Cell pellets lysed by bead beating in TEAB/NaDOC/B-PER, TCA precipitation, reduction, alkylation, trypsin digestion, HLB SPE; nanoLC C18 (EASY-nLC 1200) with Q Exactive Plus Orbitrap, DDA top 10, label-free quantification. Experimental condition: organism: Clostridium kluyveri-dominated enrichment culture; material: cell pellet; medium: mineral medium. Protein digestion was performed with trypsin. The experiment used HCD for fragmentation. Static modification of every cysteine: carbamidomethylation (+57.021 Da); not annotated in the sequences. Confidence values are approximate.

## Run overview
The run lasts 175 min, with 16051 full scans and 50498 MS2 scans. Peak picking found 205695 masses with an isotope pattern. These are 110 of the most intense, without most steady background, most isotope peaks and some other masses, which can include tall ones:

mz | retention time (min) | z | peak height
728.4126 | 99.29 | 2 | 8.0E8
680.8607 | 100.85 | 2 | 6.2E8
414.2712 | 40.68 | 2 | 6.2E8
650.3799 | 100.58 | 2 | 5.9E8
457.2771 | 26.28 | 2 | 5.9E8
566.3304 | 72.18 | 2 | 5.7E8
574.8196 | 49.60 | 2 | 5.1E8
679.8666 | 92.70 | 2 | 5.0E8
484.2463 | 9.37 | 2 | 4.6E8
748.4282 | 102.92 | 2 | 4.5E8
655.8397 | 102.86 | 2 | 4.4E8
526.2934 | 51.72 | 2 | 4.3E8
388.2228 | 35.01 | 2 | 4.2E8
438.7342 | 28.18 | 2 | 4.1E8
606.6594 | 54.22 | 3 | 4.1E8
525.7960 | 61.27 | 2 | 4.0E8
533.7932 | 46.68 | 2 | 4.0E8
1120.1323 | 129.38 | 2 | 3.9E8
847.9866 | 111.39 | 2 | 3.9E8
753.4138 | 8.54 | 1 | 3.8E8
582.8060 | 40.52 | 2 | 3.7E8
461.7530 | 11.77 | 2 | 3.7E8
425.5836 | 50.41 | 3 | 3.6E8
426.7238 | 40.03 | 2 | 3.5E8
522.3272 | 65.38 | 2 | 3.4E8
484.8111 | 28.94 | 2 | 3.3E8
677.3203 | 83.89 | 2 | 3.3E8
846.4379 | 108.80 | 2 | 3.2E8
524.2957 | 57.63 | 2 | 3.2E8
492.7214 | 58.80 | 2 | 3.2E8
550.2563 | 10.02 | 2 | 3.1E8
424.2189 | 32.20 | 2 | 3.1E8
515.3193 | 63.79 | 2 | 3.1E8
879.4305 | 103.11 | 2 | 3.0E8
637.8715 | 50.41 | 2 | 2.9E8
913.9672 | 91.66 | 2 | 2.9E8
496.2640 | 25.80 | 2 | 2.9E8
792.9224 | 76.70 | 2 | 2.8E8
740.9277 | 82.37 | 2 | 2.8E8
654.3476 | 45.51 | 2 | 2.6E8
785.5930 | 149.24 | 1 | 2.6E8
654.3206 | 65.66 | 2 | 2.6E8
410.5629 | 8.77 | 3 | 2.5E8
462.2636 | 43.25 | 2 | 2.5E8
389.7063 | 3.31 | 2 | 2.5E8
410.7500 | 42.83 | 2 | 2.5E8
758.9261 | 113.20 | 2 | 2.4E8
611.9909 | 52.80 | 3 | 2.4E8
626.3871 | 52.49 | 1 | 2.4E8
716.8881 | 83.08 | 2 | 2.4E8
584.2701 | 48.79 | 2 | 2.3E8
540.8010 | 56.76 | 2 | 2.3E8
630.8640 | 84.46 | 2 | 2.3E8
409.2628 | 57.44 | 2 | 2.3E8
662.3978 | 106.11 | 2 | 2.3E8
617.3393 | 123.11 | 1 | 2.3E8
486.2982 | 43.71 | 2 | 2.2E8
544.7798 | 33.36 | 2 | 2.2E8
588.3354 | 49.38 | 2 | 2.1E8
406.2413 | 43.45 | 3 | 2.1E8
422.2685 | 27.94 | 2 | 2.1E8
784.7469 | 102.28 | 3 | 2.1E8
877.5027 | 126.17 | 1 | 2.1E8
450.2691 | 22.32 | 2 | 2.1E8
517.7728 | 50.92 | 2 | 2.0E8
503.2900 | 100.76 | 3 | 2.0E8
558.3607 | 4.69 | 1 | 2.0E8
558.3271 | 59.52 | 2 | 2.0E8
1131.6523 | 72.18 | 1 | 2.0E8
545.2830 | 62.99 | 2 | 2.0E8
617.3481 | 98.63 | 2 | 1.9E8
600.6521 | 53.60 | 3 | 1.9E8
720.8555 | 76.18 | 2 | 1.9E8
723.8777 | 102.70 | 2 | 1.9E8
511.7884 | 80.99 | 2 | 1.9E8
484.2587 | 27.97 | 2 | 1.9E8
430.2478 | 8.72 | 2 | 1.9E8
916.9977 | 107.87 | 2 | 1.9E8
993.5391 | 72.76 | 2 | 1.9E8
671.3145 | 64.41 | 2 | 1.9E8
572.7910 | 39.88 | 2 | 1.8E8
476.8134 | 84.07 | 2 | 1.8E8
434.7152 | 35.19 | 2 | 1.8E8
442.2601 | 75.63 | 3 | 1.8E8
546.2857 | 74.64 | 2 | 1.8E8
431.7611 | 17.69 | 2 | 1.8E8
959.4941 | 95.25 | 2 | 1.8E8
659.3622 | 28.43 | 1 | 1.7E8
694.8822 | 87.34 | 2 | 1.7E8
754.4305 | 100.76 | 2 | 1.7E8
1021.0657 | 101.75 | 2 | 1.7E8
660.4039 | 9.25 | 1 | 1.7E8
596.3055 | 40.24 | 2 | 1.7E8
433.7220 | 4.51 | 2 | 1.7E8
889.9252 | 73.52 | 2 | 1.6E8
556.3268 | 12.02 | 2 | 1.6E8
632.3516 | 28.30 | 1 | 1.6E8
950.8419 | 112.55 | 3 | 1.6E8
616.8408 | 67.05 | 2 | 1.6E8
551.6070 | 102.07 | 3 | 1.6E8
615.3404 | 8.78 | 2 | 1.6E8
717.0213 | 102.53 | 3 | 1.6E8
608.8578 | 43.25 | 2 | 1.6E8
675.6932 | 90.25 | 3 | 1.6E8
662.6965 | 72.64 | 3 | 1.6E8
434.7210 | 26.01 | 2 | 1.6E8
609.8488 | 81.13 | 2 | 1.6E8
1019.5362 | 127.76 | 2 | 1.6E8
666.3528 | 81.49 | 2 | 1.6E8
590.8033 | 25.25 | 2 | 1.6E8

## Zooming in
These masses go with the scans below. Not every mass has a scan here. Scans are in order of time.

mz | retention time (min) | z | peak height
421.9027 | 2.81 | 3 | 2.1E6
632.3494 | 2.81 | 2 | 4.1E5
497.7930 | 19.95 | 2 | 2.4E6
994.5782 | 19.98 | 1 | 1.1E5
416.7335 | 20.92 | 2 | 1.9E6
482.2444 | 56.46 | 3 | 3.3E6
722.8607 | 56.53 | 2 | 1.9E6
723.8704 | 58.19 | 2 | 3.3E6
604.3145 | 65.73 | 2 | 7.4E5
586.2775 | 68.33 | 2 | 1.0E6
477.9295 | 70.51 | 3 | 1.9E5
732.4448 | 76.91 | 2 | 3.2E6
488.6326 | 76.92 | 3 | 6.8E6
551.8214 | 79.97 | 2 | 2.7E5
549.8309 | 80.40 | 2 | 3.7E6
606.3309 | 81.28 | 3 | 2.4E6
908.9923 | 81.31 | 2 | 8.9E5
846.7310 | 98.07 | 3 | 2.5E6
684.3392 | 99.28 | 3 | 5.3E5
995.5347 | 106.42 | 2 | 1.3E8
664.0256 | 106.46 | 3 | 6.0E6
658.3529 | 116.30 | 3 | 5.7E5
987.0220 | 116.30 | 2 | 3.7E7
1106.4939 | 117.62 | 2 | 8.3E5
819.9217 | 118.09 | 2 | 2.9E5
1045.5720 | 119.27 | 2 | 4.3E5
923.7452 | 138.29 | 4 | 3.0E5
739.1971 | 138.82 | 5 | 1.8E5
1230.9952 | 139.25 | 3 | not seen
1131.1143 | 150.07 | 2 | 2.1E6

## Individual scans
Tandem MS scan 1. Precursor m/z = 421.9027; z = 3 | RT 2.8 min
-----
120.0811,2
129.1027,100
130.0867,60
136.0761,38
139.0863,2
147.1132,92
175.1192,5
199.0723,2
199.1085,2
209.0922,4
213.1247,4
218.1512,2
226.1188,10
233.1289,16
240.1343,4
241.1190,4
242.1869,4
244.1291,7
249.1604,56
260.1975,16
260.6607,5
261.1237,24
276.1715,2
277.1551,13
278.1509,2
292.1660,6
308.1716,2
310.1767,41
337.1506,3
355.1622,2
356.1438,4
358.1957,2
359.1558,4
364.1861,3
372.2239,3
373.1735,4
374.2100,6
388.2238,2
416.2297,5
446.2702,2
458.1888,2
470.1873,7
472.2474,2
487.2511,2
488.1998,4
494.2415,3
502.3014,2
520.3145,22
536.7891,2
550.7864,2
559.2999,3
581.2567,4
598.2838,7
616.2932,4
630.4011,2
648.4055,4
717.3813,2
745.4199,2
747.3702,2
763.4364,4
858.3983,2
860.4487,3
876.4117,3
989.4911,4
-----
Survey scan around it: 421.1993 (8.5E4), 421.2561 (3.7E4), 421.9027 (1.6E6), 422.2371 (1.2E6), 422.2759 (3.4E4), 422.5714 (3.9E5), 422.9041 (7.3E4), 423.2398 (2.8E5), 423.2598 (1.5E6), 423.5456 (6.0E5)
Interpreted peaks:
y1 +K: 147.1132
y2 +I: 260.1975
y4 +PY: 520.3145
y4²⁺: 260.6607
y5 +K: 648.4055
y6 +D: 763.4364
y7²⁺ +K: 446.2702
b3 +KED: 373.1735
b5 +KD: 616.2932
b9²⁺: 559.2999
y1-H2O: 129.1027
y1-NH3: 130.0867
y2-H2O: 242.1869
y4-H2O: 502.3014
y6-H2O: 745.4199
b2-H2O: 240.1343
b2-NH3: 241.1190
b3-H2O: 355.1622
b3-NH3: 356.1438
b5-H2O: 598.2838
b6-NH3²⁺: 364.1861
b8-NH3²⁺: 494.2415
b9-NH3²⁺: 550.7864
precursor-NH3³⁺: 416.2297
PY-CO internal: 233.1289
DK internal: 244.1291
YI-CO internal: 249.1604
PY internal: 261.1237
YI internal: 277.1551
DKD internal: 359.1558
KDK internal: 372.2239
PYI internal: 374.2100
DKDK internal: 487.2511
EDKD internal: 488.1998
immonium Y: 136.0761
Rank 1: KEDKDKPYIK - 99%

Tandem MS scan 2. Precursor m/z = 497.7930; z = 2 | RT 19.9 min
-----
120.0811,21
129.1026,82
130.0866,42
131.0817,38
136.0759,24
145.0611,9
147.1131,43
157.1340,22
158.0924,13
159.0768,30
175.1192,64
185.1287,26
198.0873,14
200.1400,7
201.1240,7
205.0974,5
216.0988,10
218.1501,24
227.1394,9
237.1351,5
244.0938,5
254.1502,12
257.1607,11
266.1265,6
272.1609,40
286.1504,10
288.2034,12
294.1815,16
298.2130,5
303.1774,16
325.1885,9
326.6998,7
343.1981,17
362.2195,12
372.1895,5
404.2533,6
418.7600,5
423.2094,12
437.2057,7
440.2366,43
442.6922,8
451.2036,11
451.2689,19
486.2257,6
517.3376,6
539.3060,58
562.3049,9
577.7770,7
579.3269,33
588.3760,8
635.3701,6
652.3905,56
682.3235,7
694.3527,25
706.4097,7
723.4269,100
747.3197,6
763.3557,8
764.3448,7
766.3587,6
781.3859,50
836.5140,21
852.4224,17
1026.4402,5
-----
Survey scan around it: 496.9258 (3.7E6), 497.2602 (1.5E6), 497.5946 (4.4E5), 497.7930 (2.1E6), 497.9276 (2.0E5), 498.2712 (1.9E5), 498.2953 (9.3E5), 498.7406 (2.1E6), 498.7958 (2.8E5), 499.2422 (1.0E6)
Interpreted peaks:
y1 +R: 175.1192
y2 +Q: 303.1774
y3 +H: 440.2366
y4 +V: 539.3060
y5 +L: 652.3905
y5²⁺: 326.6998
y6 +A: 723.4269
y6²⁺: 362.2195
y7 +I: 836.5140
y7²⁺: 418.7600
b2 +SA: 159.0768
b3 +I: 272.1609
b4 +A: 343.1981
y1-NH3: 158.0924
y2-NH3: 286.1504
y3-NH3: 423.2094
y5-NH3: 635.3701
b3-H2O: 254.1502
b4-H2O: 325.1885
a2: 131.0817
AI-CO internal: 157.1340
AI internal: 185.1287
VH internal: 237.1351
HQ internal: 266.1265
IAL internal: 298.2130
Rank 1: SAIALVHQR - 99%

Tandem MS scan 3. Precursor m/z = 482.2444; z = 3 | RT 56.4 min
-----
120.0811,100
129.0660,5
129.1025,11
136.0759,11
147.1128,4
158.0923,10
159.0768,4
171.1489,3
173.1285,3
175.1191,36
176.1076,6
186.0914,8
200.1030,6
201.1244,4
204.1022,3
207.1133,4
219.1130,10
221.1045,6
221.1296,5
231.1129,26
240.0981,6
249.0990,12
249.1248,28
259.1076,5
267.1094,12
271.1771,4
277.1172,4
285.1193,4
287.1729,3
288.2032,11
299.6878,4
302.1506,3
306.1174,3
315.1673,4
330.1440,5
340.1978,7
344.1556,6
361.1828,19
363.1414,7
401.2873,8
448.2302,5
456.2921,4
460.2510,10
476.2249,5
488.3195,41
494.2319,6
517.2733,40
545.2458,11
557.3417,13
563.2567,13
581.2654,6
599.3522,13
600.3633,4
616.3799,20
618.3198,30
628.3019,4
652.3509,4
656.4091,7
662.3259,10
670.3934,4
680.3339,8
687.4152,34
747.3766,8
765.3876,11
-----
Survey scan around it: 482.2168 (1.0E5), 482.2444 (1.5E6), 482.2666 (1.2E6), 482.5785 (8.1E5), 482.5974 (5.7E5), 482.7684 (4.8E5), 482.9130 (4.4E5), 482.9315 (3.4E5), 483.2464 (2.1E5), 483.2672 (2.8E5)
Interpreted peaks:
y1 +R: 175.1191
y3 +GE: 361.1828
y4 +V: 460.2510
y5 +G: 517.2733
y6 +T: 618.3198
y7 +F: 765.3876
b2 +EH: 267.1094
b5 +GGL: 494.2319
b6 +S: 581.2654
b7 +V: 680.3339
y1-NH3: 158.0923
y3-NH3: 344.1556
y7-H2O: 747.3766
b2-H2O: 249.0990
b3-H2O: 306.1174
b4-H2O: 363.1414
b5-H2O: 476.2249
b6-H2O: 563.2567
b7-H2O: 662.3259
TG internal: 159.0768
LS-CO internal: 173.1285
LS internal: 201.1244
FT-CO internal: 221.1296
FT-H2O internal: 231.1129
FT internal: 249.1248
GGLS internal: 315.1673
immonium F: 120.0811
Rank 1: EHGGLSVFTGVGER - 99%

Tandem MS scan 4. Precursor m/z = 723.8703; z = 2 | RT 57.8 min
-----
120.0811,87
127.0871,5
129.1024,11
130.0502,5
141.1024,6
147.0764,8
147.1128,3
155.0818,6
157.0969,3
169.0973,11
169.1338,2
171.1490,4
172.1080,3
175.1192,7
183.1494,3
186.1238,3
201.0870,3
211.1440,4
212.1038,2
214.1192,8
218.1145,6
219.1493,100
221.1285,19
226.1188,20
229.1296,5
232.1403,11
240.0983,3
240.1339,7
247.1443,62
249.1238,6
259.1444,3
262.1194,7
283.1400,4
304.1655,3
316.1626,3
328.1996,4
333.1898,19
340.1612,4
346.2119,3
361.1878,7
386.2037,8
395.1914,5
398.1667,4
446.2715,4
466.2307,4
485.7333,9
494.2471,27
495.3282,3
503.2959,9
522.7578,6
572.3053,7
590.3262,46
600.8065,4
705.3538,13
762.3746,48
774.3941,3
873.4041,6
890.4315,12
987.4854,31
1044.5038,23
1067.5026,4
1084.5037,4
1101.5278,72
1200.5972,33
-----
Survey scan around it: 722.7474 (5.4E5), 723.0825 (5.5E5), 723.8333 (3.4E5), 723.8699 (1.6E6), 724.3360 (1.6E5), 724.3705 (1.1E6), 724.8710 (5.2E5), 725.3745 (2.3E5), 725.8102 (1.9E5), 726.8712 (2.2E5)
Interpreted peaks:
y1 +R: 175.1192
y2 +G: 232.1403
y3 +T: 333.1898
y4 +L: 446.2715
y5 +G: 503.2959
y6 +S: 590.3262
y7 +D: 705.3538
y8 +G: 762.3746
y9 +Q: 890.4315
y10 +P: 987.4854
y10²⁺: 494.2471
y11 +G: 1044.5038
y11²⁺: 522.7578
y12 +G: 1101.5278
y13 +V: 1200.5972
y13²⁺: 600.8065
b2 +FV: 247.1443
b3 +V: 346.2119
y3-NH3: 316.1626
y9-NH3: 873.4041
y10-NH3²⁺: 485.7333
y12-NH3: 1084.5037
b3-H2O: 328.1996
a2: 219.1493
GP-CO internal: 127.0871
VG-CO internal: 129.1024
GP internal: 155.0818
VG internal: 157.0969
GGP internal: 212.1038
VGG internal: 214.1192
PQ internal: 226.1188
GPQ internal: 283.1400
GGPQ internal: 340.1612
PQGD internal: 398.1667
immonium F: 120.0811
Rank 1: FVVGGPQGDSGLTGR - 99%

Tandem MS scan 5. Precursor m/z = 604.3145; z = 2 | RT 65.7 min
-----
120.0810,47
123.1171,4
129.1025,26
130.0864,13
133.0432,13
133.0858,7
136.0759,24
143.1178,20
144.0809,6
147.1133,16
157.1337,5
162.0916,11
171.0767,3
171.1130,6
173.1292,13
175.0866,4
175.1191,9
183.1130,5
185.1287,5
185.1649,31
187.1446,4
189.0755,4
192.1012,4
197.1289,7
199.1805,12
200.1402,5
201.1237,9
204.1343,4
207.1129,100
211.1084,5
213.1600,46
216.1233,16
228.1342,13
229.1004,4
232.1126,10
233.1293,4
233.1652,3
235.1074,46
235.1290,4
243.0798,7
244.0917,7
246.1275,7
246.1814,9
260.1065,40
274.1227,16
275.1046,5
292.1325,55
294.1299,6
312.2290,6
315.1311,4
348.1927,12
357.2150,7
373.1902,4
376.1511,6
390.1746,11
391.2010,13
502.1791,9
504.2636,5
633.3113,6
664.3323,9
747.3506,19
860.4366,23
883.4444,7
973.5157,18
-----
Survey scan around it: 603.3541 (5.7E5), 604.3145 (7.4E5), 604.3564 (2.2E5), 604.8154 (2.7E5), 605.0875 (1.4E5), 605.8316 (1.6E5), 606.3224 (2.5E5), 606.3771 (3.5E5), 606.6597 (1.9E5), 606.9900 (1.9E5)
Interpreted peaks:
y1 +K: 147.1133
y2 +V: 246.1814
y4 +EE: 504.2636
y5 +E: 633.3113
y6 +N: 747.3506
y7 +L: 860.4366
y8 +L: 973.5157
b2 +SF: 235.1074
b3 +L: 348.1927
y1-H2O: 129.1025
y1-NH3: 130.0864
y3-H2O: 357.2150
a2: 207.1129
NEEE internal: 502.1791
immonium F: 120.0810
Rank 1: SFLLNEEEVK - 99%

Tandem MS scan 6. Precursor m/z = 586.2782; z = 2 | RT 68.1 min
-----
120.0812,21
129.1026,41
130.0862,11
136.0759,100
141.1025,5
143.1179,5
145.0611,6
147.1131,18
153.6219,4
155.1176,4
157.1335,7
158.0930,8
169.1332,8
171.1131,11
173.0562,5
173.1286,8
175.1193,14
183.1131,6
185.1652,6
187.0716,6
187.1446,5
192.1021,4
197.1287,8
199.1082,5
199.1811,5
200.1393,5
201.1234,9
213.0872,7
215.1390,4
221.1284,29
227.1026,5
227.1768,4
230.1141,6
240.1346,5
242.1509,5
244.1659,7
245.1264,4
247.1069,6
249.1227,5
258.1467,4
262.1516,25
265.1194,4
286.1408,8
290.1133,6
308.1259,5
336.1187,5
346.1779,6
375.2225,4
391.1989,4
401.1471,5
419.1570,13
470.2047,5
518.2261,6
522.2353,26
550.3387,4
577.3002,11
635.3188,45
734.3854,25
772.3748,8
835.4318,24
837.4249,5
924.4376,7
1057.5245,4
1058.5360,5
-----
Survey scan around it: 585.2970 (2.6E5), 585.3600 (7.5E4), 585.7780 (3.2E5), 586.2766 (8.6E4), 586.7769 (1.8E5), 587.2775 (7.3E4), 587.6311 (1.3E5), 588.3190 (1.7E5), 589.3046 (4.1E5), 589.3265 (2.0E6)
Interpreted peaks: none
Rank 1: not identified

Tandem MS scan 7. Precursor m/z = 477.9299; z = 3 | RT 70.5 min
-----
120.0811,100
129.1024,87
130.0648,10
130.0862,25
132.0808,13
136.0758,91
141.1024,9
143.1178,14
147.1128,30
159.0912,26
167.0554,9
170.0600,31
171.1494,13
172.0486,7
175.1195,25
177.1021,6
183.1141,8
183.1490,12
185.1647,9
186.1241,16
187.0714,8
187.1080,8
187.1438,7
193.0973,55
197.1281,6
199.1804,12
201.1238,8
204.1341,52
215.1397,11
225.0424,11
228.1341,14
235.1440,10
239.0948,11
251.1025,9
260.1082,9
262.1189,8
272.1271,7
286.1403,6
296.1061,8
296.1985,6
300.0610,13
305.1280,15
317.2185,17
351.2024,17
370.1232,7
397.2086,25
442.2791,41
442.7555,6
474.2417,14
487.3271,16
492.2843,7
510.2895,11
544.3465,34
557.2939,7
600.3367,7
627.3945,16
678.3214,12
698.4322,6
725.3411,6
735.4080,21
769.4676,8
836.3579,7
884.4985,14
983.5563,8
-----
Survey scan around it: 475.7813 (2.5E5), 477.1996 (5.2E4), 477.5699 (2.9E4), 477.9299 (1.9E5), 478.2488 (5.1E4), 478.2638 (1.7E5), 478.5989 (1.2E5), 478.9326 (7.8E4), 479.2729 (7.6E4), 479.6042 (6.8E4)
Interpreted peaks:
y1 +R: 175.1195
y4 +PLG: 442.2791
y6 +GK: 627.3945
y7 +A: 698.4322
y8 +A: 769.4676
y9 +D: 884.4985
y9²⁺: 442.7555
y10 +V: 983.5563
y10²⁺: 492.2843
VDA internal: 286.1403
immonium Y: 136.0758
immonium W: 159.0912
Rank 1: WYVVDAAGKPLGR - 99%
Likely also present: KIGEEANFGGLLGK (3+, m/z 478.27): y1 147.1128, y2 204.1341, y3 317.2185, y5 487.3271, y6 544.3465, b5 557.2939

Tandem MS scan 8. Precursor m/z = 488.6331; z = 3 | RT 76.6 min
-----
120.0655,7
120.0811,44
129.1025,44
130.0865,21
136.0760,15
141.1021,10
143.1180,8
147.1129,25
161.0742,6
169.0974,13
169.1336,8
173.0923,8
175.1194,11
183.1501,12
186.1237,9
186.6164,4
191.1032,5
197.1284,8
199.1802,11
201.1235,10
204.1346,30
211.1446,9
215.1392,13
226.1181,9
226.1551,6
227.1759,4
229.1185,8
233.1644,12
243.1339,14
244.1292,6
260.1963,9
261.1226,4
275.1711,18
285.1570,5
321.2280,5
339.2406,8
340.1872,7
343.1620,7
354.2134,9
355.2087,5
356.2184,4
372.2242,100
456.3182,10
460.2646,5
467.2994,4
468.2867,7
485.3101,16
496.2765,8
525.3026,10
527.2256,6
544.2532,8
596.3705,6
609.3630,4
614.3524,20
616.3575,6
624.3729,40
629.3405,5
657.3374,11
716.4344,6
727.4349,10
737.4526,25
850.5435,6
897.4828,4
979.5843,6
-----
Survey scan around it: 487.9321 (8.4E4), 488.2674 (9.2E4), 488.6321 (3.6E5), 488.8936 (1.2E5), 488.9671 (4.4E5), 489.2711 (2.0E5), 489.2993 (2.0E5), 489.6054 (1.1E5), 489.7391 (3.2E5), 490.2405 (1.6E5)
Interpreted peaks:
y1 +K: 147.1129
y2 +G: 204.1346
y3 +A: 275.1711
y4 +P: 372.2242
y4²⁺: 186.6164
y5 +I: 485.3101
y6 +E: 614.3524
y7 +L: 727.4349
b2 +KP: 226.1551
b3 +I: 339.2406
b4 +E: 468.2867
b5 +G: 525.3026
b6 +V: 624.3729
b7 +L: 737.4526
b8 +L: 850.5435
b9 +E: 979.5843
y1-H2O: 129.1025
y1-NH3: 130.0865
y2-H2O: 186.1237
y4-H2O: 354.2134
b3-H2O: 321.2280
PA-CO internal: 141.1021
PA internal: 169.0974
PI-CO internal: 183.1501
LL-CO internal: 199.1802
PI internal: 211.1446
IE-CO internal: 215.1392
PAG internal: 226.1181
LL internal: 227.1759
IE internal: 243.1339
PIE internal: 340.1872
LLE internal: 356.2184
PIEGV internal: 496.2765
PIEGVL internal: 609.3630
Rank 1: KPIEGVLLEIPAGK - 99%

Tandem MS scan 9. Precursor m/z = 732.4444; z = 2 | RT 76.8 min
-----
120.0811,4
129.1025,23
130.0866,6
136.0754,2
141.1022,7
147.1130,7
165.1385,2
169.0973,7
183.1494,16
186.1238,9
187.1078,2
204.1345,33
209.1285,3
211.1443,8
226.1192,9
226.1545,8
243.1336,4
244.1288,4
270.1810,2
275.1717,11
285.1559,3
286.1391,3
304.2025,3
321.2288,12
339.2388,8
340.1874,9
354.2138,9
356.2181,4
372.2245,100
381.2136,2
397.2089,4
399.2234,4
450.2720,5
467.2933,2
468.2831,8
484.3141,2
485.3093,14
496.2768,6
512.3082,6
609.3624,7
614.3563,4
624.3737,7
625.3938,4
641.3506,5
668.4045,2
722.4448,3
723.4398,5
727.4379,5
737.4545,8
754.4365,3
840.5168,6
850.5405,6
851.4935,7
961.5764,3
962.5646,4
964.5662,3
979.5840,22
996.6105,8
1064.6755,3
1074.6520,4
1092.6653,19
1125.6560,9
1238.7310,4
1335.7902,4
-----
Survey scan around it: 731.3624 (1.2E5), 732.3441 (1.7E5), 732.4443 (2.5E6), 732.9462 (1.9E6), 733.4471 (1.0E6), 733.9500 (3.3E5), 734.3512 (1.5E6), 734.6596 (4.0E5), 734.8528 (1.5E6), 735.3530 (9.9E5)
Same neutral mass as scan 8, in a different charge state and at about the same time. Recurring here: scan 8's b9, y1, y2, y3, y4, y5, y6 and y7.
Interpreted peaks:
y1 +K: 147.1130
y2 +G: 204.1345
y3 +A: 275.1717
y4 +P: 372.2245
y5 +I: 485.3093
y6 +E: 614.3563
y7 +L: 727.4379
y8 +L: 840.5168
y10 +GV: 996.6105
y11 +E: 1125.6560
y12 +I: 1238.7310
y13 +P: 1335.7902
y13²⁺: 668.4045
b2 +KP: 226.1545
b3 +I: 339.2388
b4 +E: 468.2831
b6 +GV: 624.3737
b7 +L: 737.4545
b8 +L: 850.5405
b9 +E: 979.5840
b10 +I: 1092.6653
y1-H2O: 129.1025
y1-NH3: 130.0866
y2-H2O: 186.1238
y2-NH3: 187.1078
y4-H2O: 354.2138
b2-NH3: 209.1285
b3-H2O: 321.2288
b4-H2O: 450.2720
b9-H2O: 961.5764
b9-NH3: 962.5646
b10-H2O: 1074.6520
a10: 1064.6755
precursor-H2O²⁺: 723.4398
PA-CO internal: 141.1022
PA internal: 169.0973
PI-CO internal: 183.1494
PI internal: 211.1443
PAG internal: 226.1192
IE internal: 243.1336
GVL internal: 270.1810
EGV internal: 286.1391
PIE internal: 340.1874
LLE internal: 356.2181
PIEG internal: 397.2089
IEGV internal: 399.2234
PIEGV internal: 496.2768
PIEGVL internal: 609.3624
Rank 1: KPIEGVLLEIPAGK - 99%

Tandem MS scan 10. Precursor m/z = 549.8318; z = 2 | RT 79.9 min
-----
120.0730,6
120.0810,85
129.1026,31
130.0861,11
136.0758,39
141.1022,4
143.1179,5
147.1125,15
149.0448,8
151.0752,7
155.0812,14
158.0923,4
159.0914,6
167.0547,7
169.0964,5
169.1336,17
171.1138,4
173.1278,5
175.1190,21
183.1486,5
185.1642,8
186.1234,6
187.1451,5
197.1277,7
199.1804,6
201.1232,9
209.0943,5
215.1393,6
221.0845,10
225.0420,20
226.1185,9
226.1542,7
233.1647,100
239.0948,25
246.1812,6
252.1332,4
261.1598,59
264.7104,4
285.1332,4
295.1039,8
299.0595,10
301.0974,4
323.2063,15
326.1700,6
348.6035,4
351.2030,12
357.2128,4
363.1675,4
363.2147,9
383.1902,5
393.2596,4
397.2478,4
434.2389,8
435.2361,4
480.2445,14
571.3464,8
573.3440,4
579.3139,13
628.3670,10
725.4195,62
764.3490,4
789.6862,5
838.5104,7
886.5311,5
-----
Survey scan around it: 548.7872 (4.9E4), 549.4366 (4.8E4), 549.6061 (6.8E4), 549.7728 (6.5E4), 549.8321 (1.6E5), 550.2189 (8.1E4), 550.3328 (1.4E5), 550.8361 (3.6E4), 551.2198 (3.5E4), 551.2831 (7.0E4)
Interpreted peaks:
y1 +K: 147.1125
y2 +V: 246.1812
y5 +PVE: 571.3464
y6 +G: 628.3670
y7 +P: 725.4195
y7²⁺: 363.2147
y8 +I: 838.5104
b2 +LF: 261.1598
y1-H2O: 129.1026
y1-NH3: 130.0861
y3-H2O: 357.2128
a2: 233.1647
PG internal: 155.0812
PV-CO internal: 169.1336
PV internal: 197.1277
PGP internal: 252.1332
PVE internal: 326.1700
PGPV internal: 351.2030
GPVE internal: 383.1902
PGPVE internal: 480.2445
PGPVEV internal: 579.3139
immonium F: 120.0810
Rank 1: LFIPGPVEVK - 99%

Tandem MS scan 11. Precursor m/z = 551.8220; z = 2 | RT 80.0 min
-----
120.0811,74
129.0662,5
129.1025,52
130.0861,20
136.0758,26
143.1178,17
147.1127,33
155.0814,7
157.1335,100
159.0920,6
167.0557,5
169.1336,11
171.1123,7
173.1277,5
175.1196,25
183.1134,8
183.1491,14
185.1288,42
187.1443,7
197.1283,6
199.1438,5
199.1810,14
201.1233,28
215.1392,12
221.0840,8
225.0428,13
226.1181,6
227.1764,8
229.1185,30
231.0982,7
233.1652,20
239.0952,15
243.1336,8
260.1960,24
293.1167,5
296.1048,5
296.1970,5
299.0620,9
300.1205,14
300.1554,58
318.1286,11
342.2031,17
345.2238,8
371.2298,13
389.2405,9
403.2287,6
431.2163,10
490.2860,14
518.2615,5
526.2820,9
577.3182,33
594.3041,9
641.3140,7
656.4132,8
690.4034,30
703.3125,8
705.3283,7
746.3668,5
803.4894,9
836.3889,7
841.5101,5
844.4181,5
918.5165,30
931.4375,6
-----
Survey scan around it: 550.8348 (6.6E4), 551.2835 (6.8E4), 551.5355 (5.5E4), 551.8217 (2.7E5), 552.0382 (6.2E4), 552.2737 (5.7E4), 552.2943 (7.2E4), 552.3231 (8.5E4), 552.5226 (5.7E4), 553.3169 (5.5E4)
Interpreted peaks:
y1 +K: 147.1127
y2 +I: 260.1960
y3 +E: 389.2405
y4 +T: 490.2860
y5 +S: 577.3182
y6 +L: 690.4034
y7 +L: 803.4894
y8 +D: 918.5165
b2 +AL: 185.1288
b3 +D: 300.1554
y1-H2O: 129.1025
y1-NH3: 130.0861
y3-H2O: 371.2298
a2: 157.1335
STE-H2O internal: 300.1205
STE internal: 318.1286
LDL internal: 342.2031
LSTE internal: 431.2163
Rank 1: ALDLLSTEIK - 99%

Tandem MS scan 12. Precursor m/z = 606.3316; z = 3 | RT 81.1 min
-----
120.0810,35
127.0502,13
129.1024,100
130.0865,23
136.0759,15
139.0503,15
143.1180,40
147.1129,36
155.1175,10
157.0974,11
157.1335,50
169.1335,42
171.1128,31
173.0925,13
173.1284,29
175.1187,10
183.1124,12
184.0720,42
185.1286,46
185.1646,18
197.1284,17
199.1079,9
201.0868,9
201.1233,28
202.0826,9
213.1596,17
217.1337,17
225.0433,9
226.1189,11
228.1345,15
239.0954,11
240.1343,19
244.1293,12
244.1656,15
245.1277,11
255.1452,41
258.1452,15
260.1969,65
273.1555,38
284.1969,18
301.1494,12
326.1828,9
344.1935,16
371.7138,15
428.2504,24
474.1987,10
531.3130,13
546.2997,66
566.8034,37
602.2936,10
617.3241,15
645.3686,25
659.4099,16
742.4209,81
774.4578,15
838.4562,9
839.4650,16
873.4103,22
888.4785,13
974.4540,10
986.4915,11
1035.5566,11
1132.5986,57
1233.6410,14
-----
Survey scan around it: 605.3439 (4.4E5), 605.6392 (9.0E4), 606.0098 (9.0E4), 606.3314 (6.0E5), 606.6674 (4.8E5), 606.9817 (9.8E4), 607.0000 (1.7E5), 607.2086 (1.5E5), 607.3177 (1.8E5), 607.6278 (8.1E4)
Interpreted peaks:
y1 +K: 147.1129
y2 +L: 260.1969
y5 +GVD: 531.3130
y6 +K: 659.4099
y8 +ND: 888.4785
y9 +F: 1035.5566
y10 +P: 1132.5986
y10²⁺: 566.8034
y11 +T: 1233.6410
y11²⁺: 617.3241
b3 +GSG: 202.0826
b4 +V: 301.1494
y1-H2O: 129.1024
y1-NH3: 130.0865
b2-H2O: 127.0502
b3-H2O: 184.0720
a4: 273.1555
SGV-H2O internal: 226.1189
GVA internal: 228.1345
SGV internal: 244.1293
VAI internal: 284.1969
PFND internal: 474.1987
PFNDK internal: 602.2936
immonium F: 120.0810
Rank 1: GSGVAIVTPFNDKGVDLK - 99%

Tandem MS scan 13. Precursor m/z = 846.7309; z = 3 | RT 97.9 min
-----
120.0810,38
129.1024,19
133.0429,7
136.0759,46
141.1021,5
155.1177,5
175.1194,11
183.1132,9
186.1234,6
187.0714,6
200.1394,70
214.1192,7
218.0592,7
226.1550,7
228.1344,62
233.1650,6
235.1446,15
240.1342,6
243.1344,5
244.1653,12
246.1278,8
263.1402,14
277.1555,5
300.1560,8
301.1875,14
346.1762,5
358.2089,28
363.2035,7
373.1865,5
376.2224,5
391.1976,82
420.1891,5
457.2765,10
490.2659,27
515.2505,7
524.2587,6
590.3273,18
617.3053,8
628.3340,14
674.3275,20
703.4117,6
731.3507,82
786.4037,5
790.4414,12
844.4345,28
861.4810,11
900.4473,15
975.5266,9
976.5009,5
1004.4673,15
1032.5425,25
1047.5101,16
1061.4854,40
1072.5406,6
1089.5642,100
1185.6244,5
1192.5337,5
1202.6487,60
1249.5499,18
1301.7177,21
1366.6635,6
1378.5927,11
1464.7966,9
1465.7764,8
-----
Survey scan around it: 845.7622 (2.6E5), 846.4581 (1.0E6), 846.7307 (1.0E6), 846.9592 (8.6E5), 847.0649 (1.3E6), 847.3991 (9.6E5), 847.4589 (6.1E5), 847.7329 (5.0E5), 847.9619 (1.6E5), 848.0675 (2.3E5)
Interpreted peaks:
y2 +PK: 244.1653
y3 +G: 301.1875
y4 +G: 358.2089
y5 +V: 457.2765
y6 +C: 617.3053
y7 +G: 674.3275
y8 +G: 731.3507
y9 +I: 844.4345
y10 +C: 1004.4673
y11 +G: 1061.4854
y12 +M: 1192.5337
y13 +G: 1249.5499
y14 +E: 1378.5927
b5: 515.2505
b6 +I: 628.3340
b8 +SA: 786.4037
b9 +N: 900.4473
b10 +F: 1047.5101
b10²⁺: 524.2587
y1-H2O: 129.1024
y2-H2O: 226.1550
VGG internal: 214.1192
GEI internal: 300.1560
SANF internal: 420.1891
immonium F: 120.0810
immonium C(cam): 133.0429
Rank 1: AEKGEISANFIEGMGCIGGCVGGPK - 98%
Likely also present: NIYVIGGNASISQSIR (2+, m/z 846.46): y1 175.1194, b2 228.1344, b3 391.1976, b4 490.2659, y5 590.3273, y6 703.4117, y7 790.4414, y8 861.4810, y9 975.5266, y10 1032.5425, y11 1089.5642, y12 1202.6487, y13 1301.7177

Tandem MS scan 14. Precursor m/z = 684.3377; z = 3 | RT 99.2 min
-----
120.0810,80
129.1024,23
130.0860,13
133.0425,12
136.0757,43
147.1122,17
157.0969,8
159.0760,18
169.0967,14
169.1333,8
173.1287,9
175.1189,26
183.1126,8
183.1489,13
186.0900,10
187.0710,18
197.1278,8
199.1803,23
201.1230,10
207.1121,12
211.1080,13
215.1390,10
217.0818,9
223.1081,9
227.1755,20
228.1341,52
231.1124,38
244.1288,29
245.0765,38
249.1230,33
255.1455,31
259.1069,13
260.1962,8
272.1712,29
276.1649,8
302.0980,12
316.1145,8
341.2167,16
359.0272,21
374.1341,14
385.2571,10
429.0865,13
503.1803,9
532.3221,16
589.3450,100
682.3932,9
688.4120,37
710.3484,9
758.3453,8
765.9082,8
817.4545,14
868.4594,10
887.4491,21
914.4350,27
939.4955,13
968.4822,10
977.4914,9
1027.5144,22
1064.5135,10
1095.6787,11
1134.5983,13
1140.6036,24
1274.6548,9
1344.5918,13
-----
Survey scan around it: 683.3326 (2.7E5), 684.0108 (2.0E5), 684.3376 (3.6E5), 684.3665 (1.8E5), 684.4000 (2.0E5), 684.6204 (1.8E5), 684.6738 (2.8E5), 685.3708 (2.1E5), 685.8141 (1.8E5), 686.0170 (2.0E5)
Interpreted peaks:
y1 +R: 175.1189
y2 +P: 272.1712
y3 +L: 385.2571
y4 +F: 532.3221
y5 +G: 589.3450
y6 +V: 688.4120
y7 +E: 817.4545
y8 +C: 977.4914
y9 +S: 1064.5135
y11 +PI: 1274.6548
y15²⁺: 887.4491
y2-NH3: 255.1455
b2-H2O: 259.1069
b3-H2O: 374.1341
b4-H2O: 503.1803
b6-H2O: 758.3453
b8-H2O: 968.4822
b11-H2O: 1344.5918
a2: 249.1230
VG-CO internal: 129.1024
VG internal: 157.0969
IS-CO internal: 173.1287
IS-H2O internal: 183.1126
IS internal: 201.1230
DE-CO internal: 217.0818
DE internal: 245.0765
immonium F: 120.0810
immonium C(cam): 133.0425
Rank 1: EFDEVRPISCEVGFLPR with an M+1 precursor - 99%

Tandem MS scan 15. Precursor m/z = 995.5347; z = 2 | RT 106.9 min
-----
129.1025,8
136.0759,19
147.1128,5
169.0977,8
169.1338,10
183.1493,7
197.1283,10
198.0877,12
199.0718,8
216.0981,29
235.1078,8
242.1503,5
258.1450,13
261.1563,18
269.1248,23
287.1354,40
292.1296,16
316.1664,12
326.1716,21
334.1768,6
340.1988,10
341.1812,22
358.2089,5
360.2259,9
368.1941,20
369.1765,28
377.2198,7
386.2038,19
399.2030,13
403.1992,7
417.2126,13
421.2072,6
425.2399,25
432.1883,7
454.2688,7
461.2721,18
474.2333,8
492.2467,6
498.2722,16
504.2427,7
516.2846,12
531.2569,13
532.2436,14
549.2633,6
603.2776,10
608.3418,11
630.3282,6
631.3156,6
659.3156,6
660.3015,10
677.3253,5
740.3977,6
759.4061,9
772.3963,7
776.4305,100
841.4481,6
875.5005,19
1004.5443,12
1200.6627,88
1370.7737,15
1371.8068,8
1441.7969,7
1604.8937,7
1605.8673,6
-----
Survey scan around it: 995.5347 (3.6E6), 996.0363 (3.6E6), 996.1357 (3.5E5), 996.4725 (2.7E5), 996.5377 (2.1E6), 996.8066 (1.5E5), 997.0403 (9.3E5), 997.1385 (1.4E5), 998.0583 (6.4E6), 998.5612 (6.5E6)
Interpreted peaks:
y1 +K: 147.1128
y2 +N: 261.1563
y3 +V: 360.2259
y4 +T: 461.2721
y5 +F: 608.3418
y7 +PA: 776.4305
y8 +V: 875.5005
y9 +E: 1004.5443
y11 +PV: 1200.6627
y13 +GL: 1370.7737
y14 +A: 1441.7969
b2 +QS: 216.0981
b3 +A: 287.1354
b4 +V: 386.2038
b5 +Y: 549.2633
b7 +AG: 677.3253
y1-H2O: 129.1025
y7-NH3: 759.4061
b2-H2O: 198.0877
b2-NH3: 199.0718
b3-H2O: 269.1248
b4-H2O: 368.1941
b4-NH3: 369.1765
b5-H2O: 531.2569
b5-NH3: 532.2436
b6-NH3: 603.2776
b7-H2O: 659.3156
b7-NH3: 660.3015
b8-H2O: 772.3963
a4: 358.2089
PA internal: 169.0977
PV-CO internal: 169.1338
PV internal: 197.1283
YA internal: 235.1078
AGL internal: 242.1503
SAV internal: 258.1450
YAG internal: 292.1296
PAF internal: 316.1664
PVE internal: 326.1716
AVY internal: 334.1768
PAFT internal: 417.2126
SAVY internal: 421.2072
PVEV internal: 425.2399
PAFTV internal: 516.2846
PAFTVN internal: 630.3282
immonium Y: 136.0759
Rank 1: QSAVYAGLPVEVPAFTVNK - 99%

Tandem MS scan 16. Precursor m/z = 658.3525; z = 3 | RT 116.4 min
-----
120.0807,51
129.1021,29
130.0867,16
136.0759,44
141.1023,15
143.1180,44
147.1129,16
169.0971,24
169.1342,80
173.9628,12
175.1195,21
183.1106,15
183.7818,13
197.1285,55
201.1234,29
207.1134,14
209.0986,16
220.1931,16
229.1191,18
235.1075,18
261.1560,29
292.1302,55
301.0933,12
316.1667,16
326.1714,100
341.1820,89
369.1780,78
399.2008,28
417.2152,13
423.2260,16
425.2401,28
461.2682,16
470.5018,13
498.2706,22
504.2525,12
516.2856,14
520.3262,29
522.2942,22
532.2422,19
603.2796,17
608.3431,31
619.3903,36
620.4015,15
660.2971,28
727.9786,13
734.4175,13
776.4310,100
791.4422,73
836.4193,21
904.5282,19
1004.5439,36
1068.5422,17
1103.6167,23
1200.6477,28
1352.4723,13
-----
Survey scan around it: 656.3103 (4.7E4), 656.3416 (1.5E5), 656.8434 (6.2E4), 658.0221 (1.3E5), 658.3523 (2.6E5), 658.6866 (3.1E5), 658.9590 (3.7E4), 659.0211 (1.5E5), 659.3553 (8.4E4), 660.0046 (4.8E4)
Compared with scan 15, the neutral mass is about 17.02 Da lighter. Recurring here: that scan's y1, y2, y4, y5, y7 and y9. Shifted by that mass: that scan's b4 to 369.1780, b5 to 532.2422, b7 to 660.2971.
Interpreted peaks:
y1 +K: 147.1129
y2 +N: 261.1560
y4 +TV: 461.2682
y5 +F: 608.3431
y7 +PA: 776.4310
y9 +EV: 1004.5439
y10 +V: 1103.6167
b4: 369.1780
b5 +Y: 532.2422
b6 +A: 603.2796
b7 +G: 660.2971
y1-H2O: 129.1021
y1-NH3: 130.0867
a4: 341.1820
YAG internal: 292.1302
PAF internal: 316.1667
PVE internal: 326.1714
PAFT internal: 417.2152
PVEV internal: 425.2401
PAFTV internal: 516.2856
PVEVP internal: 522.2942
immonium F: 120.0807
immonium Y: 136.0759
Rank 1: [Gln->pyro-Glu]-QSAVYAGLPVEVPAFTVNK - 99%

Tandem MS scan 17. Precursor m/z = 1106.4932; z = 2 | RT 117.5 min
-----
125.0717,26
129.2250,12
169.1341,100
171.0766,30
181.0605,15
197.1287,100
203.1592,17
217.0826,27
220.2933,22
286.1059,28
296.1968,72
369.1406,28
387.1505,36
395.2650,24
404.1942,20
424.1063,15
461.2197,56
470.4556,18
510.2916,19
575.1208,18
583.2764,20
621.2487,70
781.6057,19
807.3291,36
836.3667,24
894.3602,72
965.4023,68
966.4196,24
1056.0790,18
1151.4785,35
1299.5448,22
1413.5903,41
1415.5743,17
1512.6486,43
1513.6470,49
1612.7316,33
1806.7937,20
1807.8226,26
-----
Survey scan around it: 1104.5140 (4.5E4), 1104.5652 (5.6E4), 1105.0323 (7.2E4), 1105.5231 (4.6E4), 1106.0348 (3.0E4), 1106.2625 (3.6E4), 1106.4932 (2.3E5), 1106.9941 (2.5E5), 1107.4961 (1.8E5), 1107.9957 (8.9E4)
Interpreted peaks:
y3 +PCK: 404.1942
y4 +G: 461.2197
y5 +C: 621.2487
y6 +W: 807.3291
y7 +S: 894.3602
y8 +A: 965.4023
y9 +W: 1151.4785
y11 +DF: 1413.5903
y12 +V: 1512.6486
y15 +PVV: 1807.8226
b2 +ES: 217.0826
b3-H2O: 286.1059
b4-H2O: 387.1505
b6-H2O: 583.2764
PV-CO internal: 169.1341
PV internal: 197.1287
PVV internal: 296.1968
PVVV internal: 395.2650
PVVVD internal: 510.2916
y12+i: 1513.6470
Rank 1: ESSTPVVVDFWASWCGPCK - 99%

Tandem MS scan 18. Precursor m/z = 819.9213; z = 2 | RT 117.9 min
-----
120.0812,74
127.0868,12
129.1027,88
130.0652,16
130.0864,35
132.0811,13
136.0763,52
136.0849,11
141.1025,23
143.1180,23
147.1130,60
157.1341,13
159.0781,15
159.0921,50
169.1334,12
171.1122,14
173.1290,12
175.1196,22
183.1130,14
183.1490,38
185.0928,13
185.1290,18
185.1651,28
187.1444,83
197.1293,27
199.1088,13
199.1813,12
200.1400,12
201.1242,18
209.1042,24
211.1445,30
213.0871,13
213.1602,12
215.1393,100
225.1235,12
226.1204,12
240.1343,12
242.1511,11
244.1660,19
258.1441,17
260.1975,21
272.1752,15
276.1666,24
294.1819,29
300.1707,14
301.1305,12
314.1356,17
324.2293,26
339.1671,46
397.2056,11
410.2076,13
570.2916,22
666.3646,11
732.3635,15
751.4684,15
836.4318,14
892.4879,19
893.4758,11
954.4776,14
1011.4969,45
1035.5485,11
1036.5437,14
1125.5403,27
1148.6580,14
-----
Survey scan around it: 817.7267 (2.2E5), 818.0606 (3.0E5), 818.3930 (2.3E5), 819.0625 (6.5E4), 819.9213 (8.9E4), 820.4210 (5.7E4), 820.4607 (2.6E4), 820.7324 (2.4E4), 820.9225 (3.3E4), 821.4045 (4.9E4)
Interpreted peaks:
y1 +K: 147.1130
y2 +F: 294.1819
y4 +FE: 570.2916
y8: 954.4776
y9 +G: 1011.4969
y10 +N: 1125.5403
b2 +TI: 215.1393
y1-H2O: 129.1027
y1-NH3: 130.0864
b2-H2O: 197.1293
a2: 187.1444
immonium F: 120.0812
immonium W: 159.0921
Rank 1: TIIWNGPMGVFEFK - 99%

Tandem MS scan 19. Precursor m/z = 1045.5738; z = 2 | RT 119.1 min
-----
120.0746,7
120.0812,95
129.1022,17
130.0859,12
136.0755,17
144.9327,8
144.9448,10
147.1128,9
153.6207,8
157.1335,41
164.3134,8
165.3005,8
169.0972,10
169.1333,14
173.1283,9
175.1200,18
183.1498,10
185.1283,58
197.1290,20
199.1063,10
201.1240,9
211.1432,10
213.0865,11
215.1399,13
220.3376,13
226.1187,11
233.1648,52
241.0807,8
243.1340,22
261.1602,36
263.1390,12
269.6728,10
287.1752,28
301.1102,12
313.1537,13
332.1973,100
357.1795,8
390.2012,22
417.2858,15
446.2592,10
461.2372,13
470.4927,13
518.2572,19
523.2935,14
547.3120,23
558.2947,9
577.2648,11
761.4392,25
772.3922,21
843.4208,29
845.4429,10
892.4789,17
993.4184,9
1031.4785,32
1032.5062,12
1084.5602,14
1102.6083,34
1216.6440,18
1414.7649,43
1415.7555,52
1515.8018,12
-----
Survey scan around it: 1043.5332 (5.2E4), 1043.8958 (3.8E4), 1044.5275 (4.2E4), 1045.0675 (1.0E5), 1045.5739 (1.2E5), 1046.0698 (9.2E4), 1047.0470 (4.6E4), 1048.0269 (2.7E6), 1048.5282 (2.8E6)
Interpreted peaks:
y1 +K: 147.1128
y4 +DIA: 446.2592
y5 +T: 547.3120
y7 +TI: 761.4392
y8 +M: 892.4789
y10 +PL: 1102.6083
y11 +N: 1216.6440
y13 +PT: 1414.7649
y14 +T: 1515.8018
b2 +AI: 185.1283
b3 +F: 332.1973
b10: 1084.5602
y1-H2O: 129.1022
y1-NH3: 130.0859
y2-NH3: 201.1240
a2: 157.1335
PL-CO internal: 183.1498
TI-H2O internal: 197.1290
TP internal: 199.1063
PL internal: 211.1432
TI internal: 215.1399
IF-CO internal: 233.1648
IE internal: 243.1340
IF internal: 261.1602
FIE internal: 390.2012
immonium F: 120.0812
Rank 1: AIFIETPTNPLMTITDIAK with an M+1 precursor - 98%

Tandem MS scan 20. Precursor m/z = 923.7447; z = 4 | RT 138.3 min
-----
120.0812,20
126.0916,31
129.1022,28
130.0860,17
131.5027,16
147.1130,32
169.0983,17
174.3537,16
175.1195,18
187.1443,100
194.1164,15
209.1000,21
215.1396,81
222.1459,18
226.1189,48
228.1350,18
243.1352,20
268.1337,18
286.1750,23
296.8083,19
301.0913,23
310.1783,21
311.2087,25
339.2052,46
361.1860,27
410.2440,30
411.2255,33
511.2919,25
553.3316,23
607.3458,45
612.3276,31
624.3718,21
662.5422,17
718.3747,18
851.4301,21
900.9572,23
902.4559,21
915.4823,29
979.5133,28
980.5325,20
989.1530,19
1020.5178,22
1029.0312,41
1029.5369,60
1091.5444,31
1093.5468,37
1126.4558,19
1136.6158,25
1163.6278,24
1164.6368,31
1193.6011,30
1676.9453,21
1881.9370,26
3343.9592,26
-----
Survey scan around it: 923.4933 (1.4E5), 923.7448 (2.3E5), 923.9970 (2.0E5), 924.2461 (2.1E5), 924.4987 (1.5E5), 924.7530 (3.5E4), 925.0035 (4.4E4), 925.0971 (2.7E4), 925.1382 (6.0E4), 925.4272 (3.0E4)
Interpreted peaks:
y1 +K: 147.1130
y2 +Y: 310.1783
y3 +T: 411.2255
y5 +PV: 607.3458
y7 +DE: 851.4301
y8 +K: 979.5133
y10 +AL: 1163.6278
y15²⁺: 900.9572
y18²⁺ +GTV: 1029.5369
b2 +TI: 215.1396
b3 +A: 286.1750
b6 +PGA: 511.2919
b7 +I: 624.3718
b13: 1136.6158
y1-H2O: 129.1022
y1-NH3: 130.0860
y6-H2O: 718.3747
y16-H2O: 1881.9370
y18-H2O²⁺: 1020.5178
a2: 187.1443
AP internal: 169.0983
APG internal: 226.1189
VGA internal: 228.1350
IAPG internal: 339.2052
immonium F: 120.0812
y10+i: 1164.6368
Rank 1: TIAPGAIPSTVGAVVSNVGTVFN[Deamidated]VFEALKDEPVTYK - 55%; else TIAPGAIPSTVGAVVSNVGTVFNVFEALKDEPVTYK with an M+1 precursor - 30%; else TIAPGAIPSTVGAVVSN[Deamidated]VGTVFNVFEALKDEPVTYK - 5%
The 1 Da shift has two readings: isotope or deamidation.

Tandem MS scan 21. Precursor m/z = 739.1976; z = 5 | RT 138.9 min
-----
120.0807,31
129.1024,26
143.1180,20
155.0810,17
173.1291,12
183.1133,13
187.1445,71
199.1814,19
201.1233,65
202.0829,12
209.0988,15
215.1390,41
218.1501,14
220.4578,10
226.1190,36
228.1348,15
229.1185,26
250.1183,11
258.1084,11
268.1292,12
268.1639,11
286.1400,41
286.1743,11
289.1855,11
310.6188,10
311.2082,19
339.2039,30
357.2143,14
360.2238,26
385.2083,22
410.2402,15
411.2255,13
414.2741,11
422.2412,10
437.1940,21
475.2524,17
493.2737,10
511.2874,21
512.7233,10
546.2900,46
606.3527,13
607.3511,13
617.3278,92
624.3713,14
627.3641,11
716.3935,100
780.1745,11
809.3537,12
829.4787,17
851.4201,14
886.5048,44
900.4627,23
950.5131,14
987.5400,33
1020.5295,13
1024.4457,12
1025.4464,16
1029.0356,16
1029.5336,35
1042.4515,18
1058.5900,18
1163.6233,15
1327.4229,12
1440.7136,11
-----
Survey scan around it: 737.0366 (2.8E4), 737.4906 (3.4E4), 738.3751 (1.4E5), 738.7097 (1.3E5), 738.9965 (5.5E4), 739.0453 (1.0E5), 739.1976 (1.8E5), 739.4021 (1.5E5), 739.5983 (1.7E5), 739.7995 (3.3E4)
Interpreted peaks:
y3 +TYK: 411.2255
y5 +PV: 607.3511
y7 +DE: 851.4201
y10 +ALK: 1163.6233
y15²⁺: 900.4627
y18²⁺ +GTV: 1029.0356
b2 +TI: 215.1390
b3 +A: 286.1743
b6 +PGA: 511.2874
b7 +I: 624.3713
y1-H2O: 129.1024
y18-NH3²⁺: 1020.5295
b3-H2O: 268.1639
b5-H2O: 422.2412
b6-H2O: 493.2737
b7-H2O: 606.3527
a2: 187.1445
APG internal: 226.1190
VGA internal: 228.1348
PST-H2O internal: 268.1292
PST internal: 286.1400
IAPG internal: 339.2039
LKD internal: 357.2143
PSTV internal: 385.2083
immonium F: 120.0807
y18²⁺+i: 1029.5336
Rank 1: TIAPGAIPSTVGAVVSNVGTVFNVFEALKDEPVTYK with an M+1 precursor - 80%; else TIAPGAIPSTVGAVVSN[Deamidated]VGTVFNVFEALKDEPVTYK - 10%
The 1 Da shift has two readings: isotope or deamidation.

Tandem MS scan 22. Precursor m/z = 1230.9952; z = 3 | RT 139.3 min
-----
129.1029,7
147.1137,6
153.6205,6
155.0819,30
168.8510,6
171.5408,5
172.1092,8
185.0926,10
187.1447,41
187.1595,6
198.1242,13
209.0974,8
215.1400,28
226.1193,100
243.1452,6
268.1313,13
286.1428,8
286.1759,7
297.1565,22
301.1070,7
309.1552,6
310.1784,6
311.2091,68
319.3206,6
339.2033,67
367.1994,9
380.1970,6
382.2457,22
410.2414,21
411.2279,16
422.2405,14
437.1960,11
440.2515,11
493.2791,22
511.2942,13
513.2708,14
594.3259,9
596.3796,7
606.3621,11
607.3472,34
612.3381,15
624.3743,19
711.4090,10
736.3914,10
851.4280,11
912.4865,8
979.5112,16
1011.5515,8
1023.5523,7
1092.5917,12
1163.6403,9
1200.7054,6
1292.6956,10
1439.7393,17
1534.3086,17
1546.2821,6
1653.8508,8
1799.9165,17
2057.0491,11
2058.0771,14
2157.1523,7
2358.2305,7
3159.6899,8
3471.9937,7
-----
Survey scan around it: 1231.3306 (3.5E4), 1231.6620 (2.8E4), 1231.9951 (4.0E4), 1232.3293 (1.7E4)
Interpreted peaks:
y1 +K: 147.1137
y2 +Y: 310.1784
y3 +T: 411.2279
y5 +PV: 607.3472
y6 +E: 736.3914
y7 +D: 851.4280
y8 +K: 979.5112
y9 +L: 1092.5917
y10 +A: 1163.6403
y11 +E: 1292.6956
y12 +F: 1439.7393
y15 +FNV: 1799.9165
y18 +GTV: 2057.0491
y29²⁺: 1534.3086
b2 +TI: 215.1400
b3 +A: 286.1759
b5 +PG: 440.2515
b6 +A: 511.2942
b7 +I: 624.3743
y1-H2O: 129.1029
b5-H2O: 422.2405
b6-H2O: 493.2791
b7-H2O: 606.3621
a2: 187.1447
a7: 596.3796
APG internal: 226.1193
PST-H2O internal: 268.1313
PST internal: 286.1428
APGA internal: 297.1565
IAPG internal: 339.2033
PSTVGA internal: 513.2708
Rank 1: TIAPGAIPSTVGAVVSNVGTVFNVFEALKDEPVTYK - 99%

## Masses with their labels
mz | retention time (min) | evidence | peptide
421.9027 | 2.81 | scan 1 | KEDKDKPYIK
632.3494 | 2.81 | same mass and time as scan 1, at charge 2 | KEDKDKPYIK
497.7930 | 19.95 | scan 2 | SAIALVHQR
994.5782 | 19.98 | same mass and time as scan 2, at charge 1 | SAIALVHQR
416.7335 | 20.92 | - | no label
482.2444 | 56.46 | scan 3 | EHGGLSVFTGVGER
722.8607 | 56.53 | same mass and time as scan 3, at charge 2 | EHGGLSVFTGVGER
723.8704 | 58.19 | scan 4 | FVVGGPQGDSGLTGR
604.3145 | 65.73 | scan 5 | SFLLNEEEVK
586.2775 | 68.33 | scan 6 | no label
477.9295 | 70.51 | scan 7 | WYVVDAAGKPLGR
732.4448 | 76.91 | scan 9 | KPIEGVLLEIPAGK
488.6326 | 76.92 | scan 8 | KPIEGVLLEIPAGK
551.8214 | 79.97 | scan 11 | ALDLLSTEIK
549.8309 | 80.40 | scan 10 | LFIPGPVEVK
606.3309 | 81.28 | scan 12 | GSGVAIVTPFNDKGVDLK
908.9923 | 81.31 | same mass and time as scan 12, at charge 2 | GSGVAIVTPFNDKGVDLK
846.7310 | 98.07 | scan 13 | AEKGEISANFIEGMGCIGGCVGGPK
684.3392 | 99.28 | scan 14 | EFDEVRPISCEVGFLPR with an M+1 precursor
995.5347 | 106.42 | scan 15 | QSAVYAGLPVEVPAFTVNK
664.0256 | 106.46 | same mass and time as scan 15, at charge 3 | QSAVYAGLPVEVPAFTVNK
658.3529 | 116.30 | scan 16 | [Gln->pyro-Glu]-QSAVYAGLPVEVPAFTVNK
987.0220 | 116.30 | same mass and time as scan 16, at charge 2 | [Gln->pyro-Glu]-QSAVYAGLPVEVPAFTVNK
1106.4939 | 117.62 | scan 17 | ESSTPVVVDFWASWCGPCK
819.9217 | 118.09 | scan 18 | TIIWNGPMGVFEFK
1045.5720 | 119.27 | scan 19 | AIFIETPTNPLMTITDIAK with an M+1 precursor
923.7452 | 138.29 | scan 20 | TIAPGAIPSTVGAVVSNVGTVFN[Deamidated]VFEALKDEPVTYK (uncertain)
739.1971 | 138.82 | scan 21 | TIAPGAIPSTVGAVVSNVGTVFNVFEALKDEPVTYK with an M+1 precursor (uncertain)
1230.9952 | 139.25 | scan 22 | TIAPGAIPSTVGAVVSNVGTVFNVFEALKDEPVTYK
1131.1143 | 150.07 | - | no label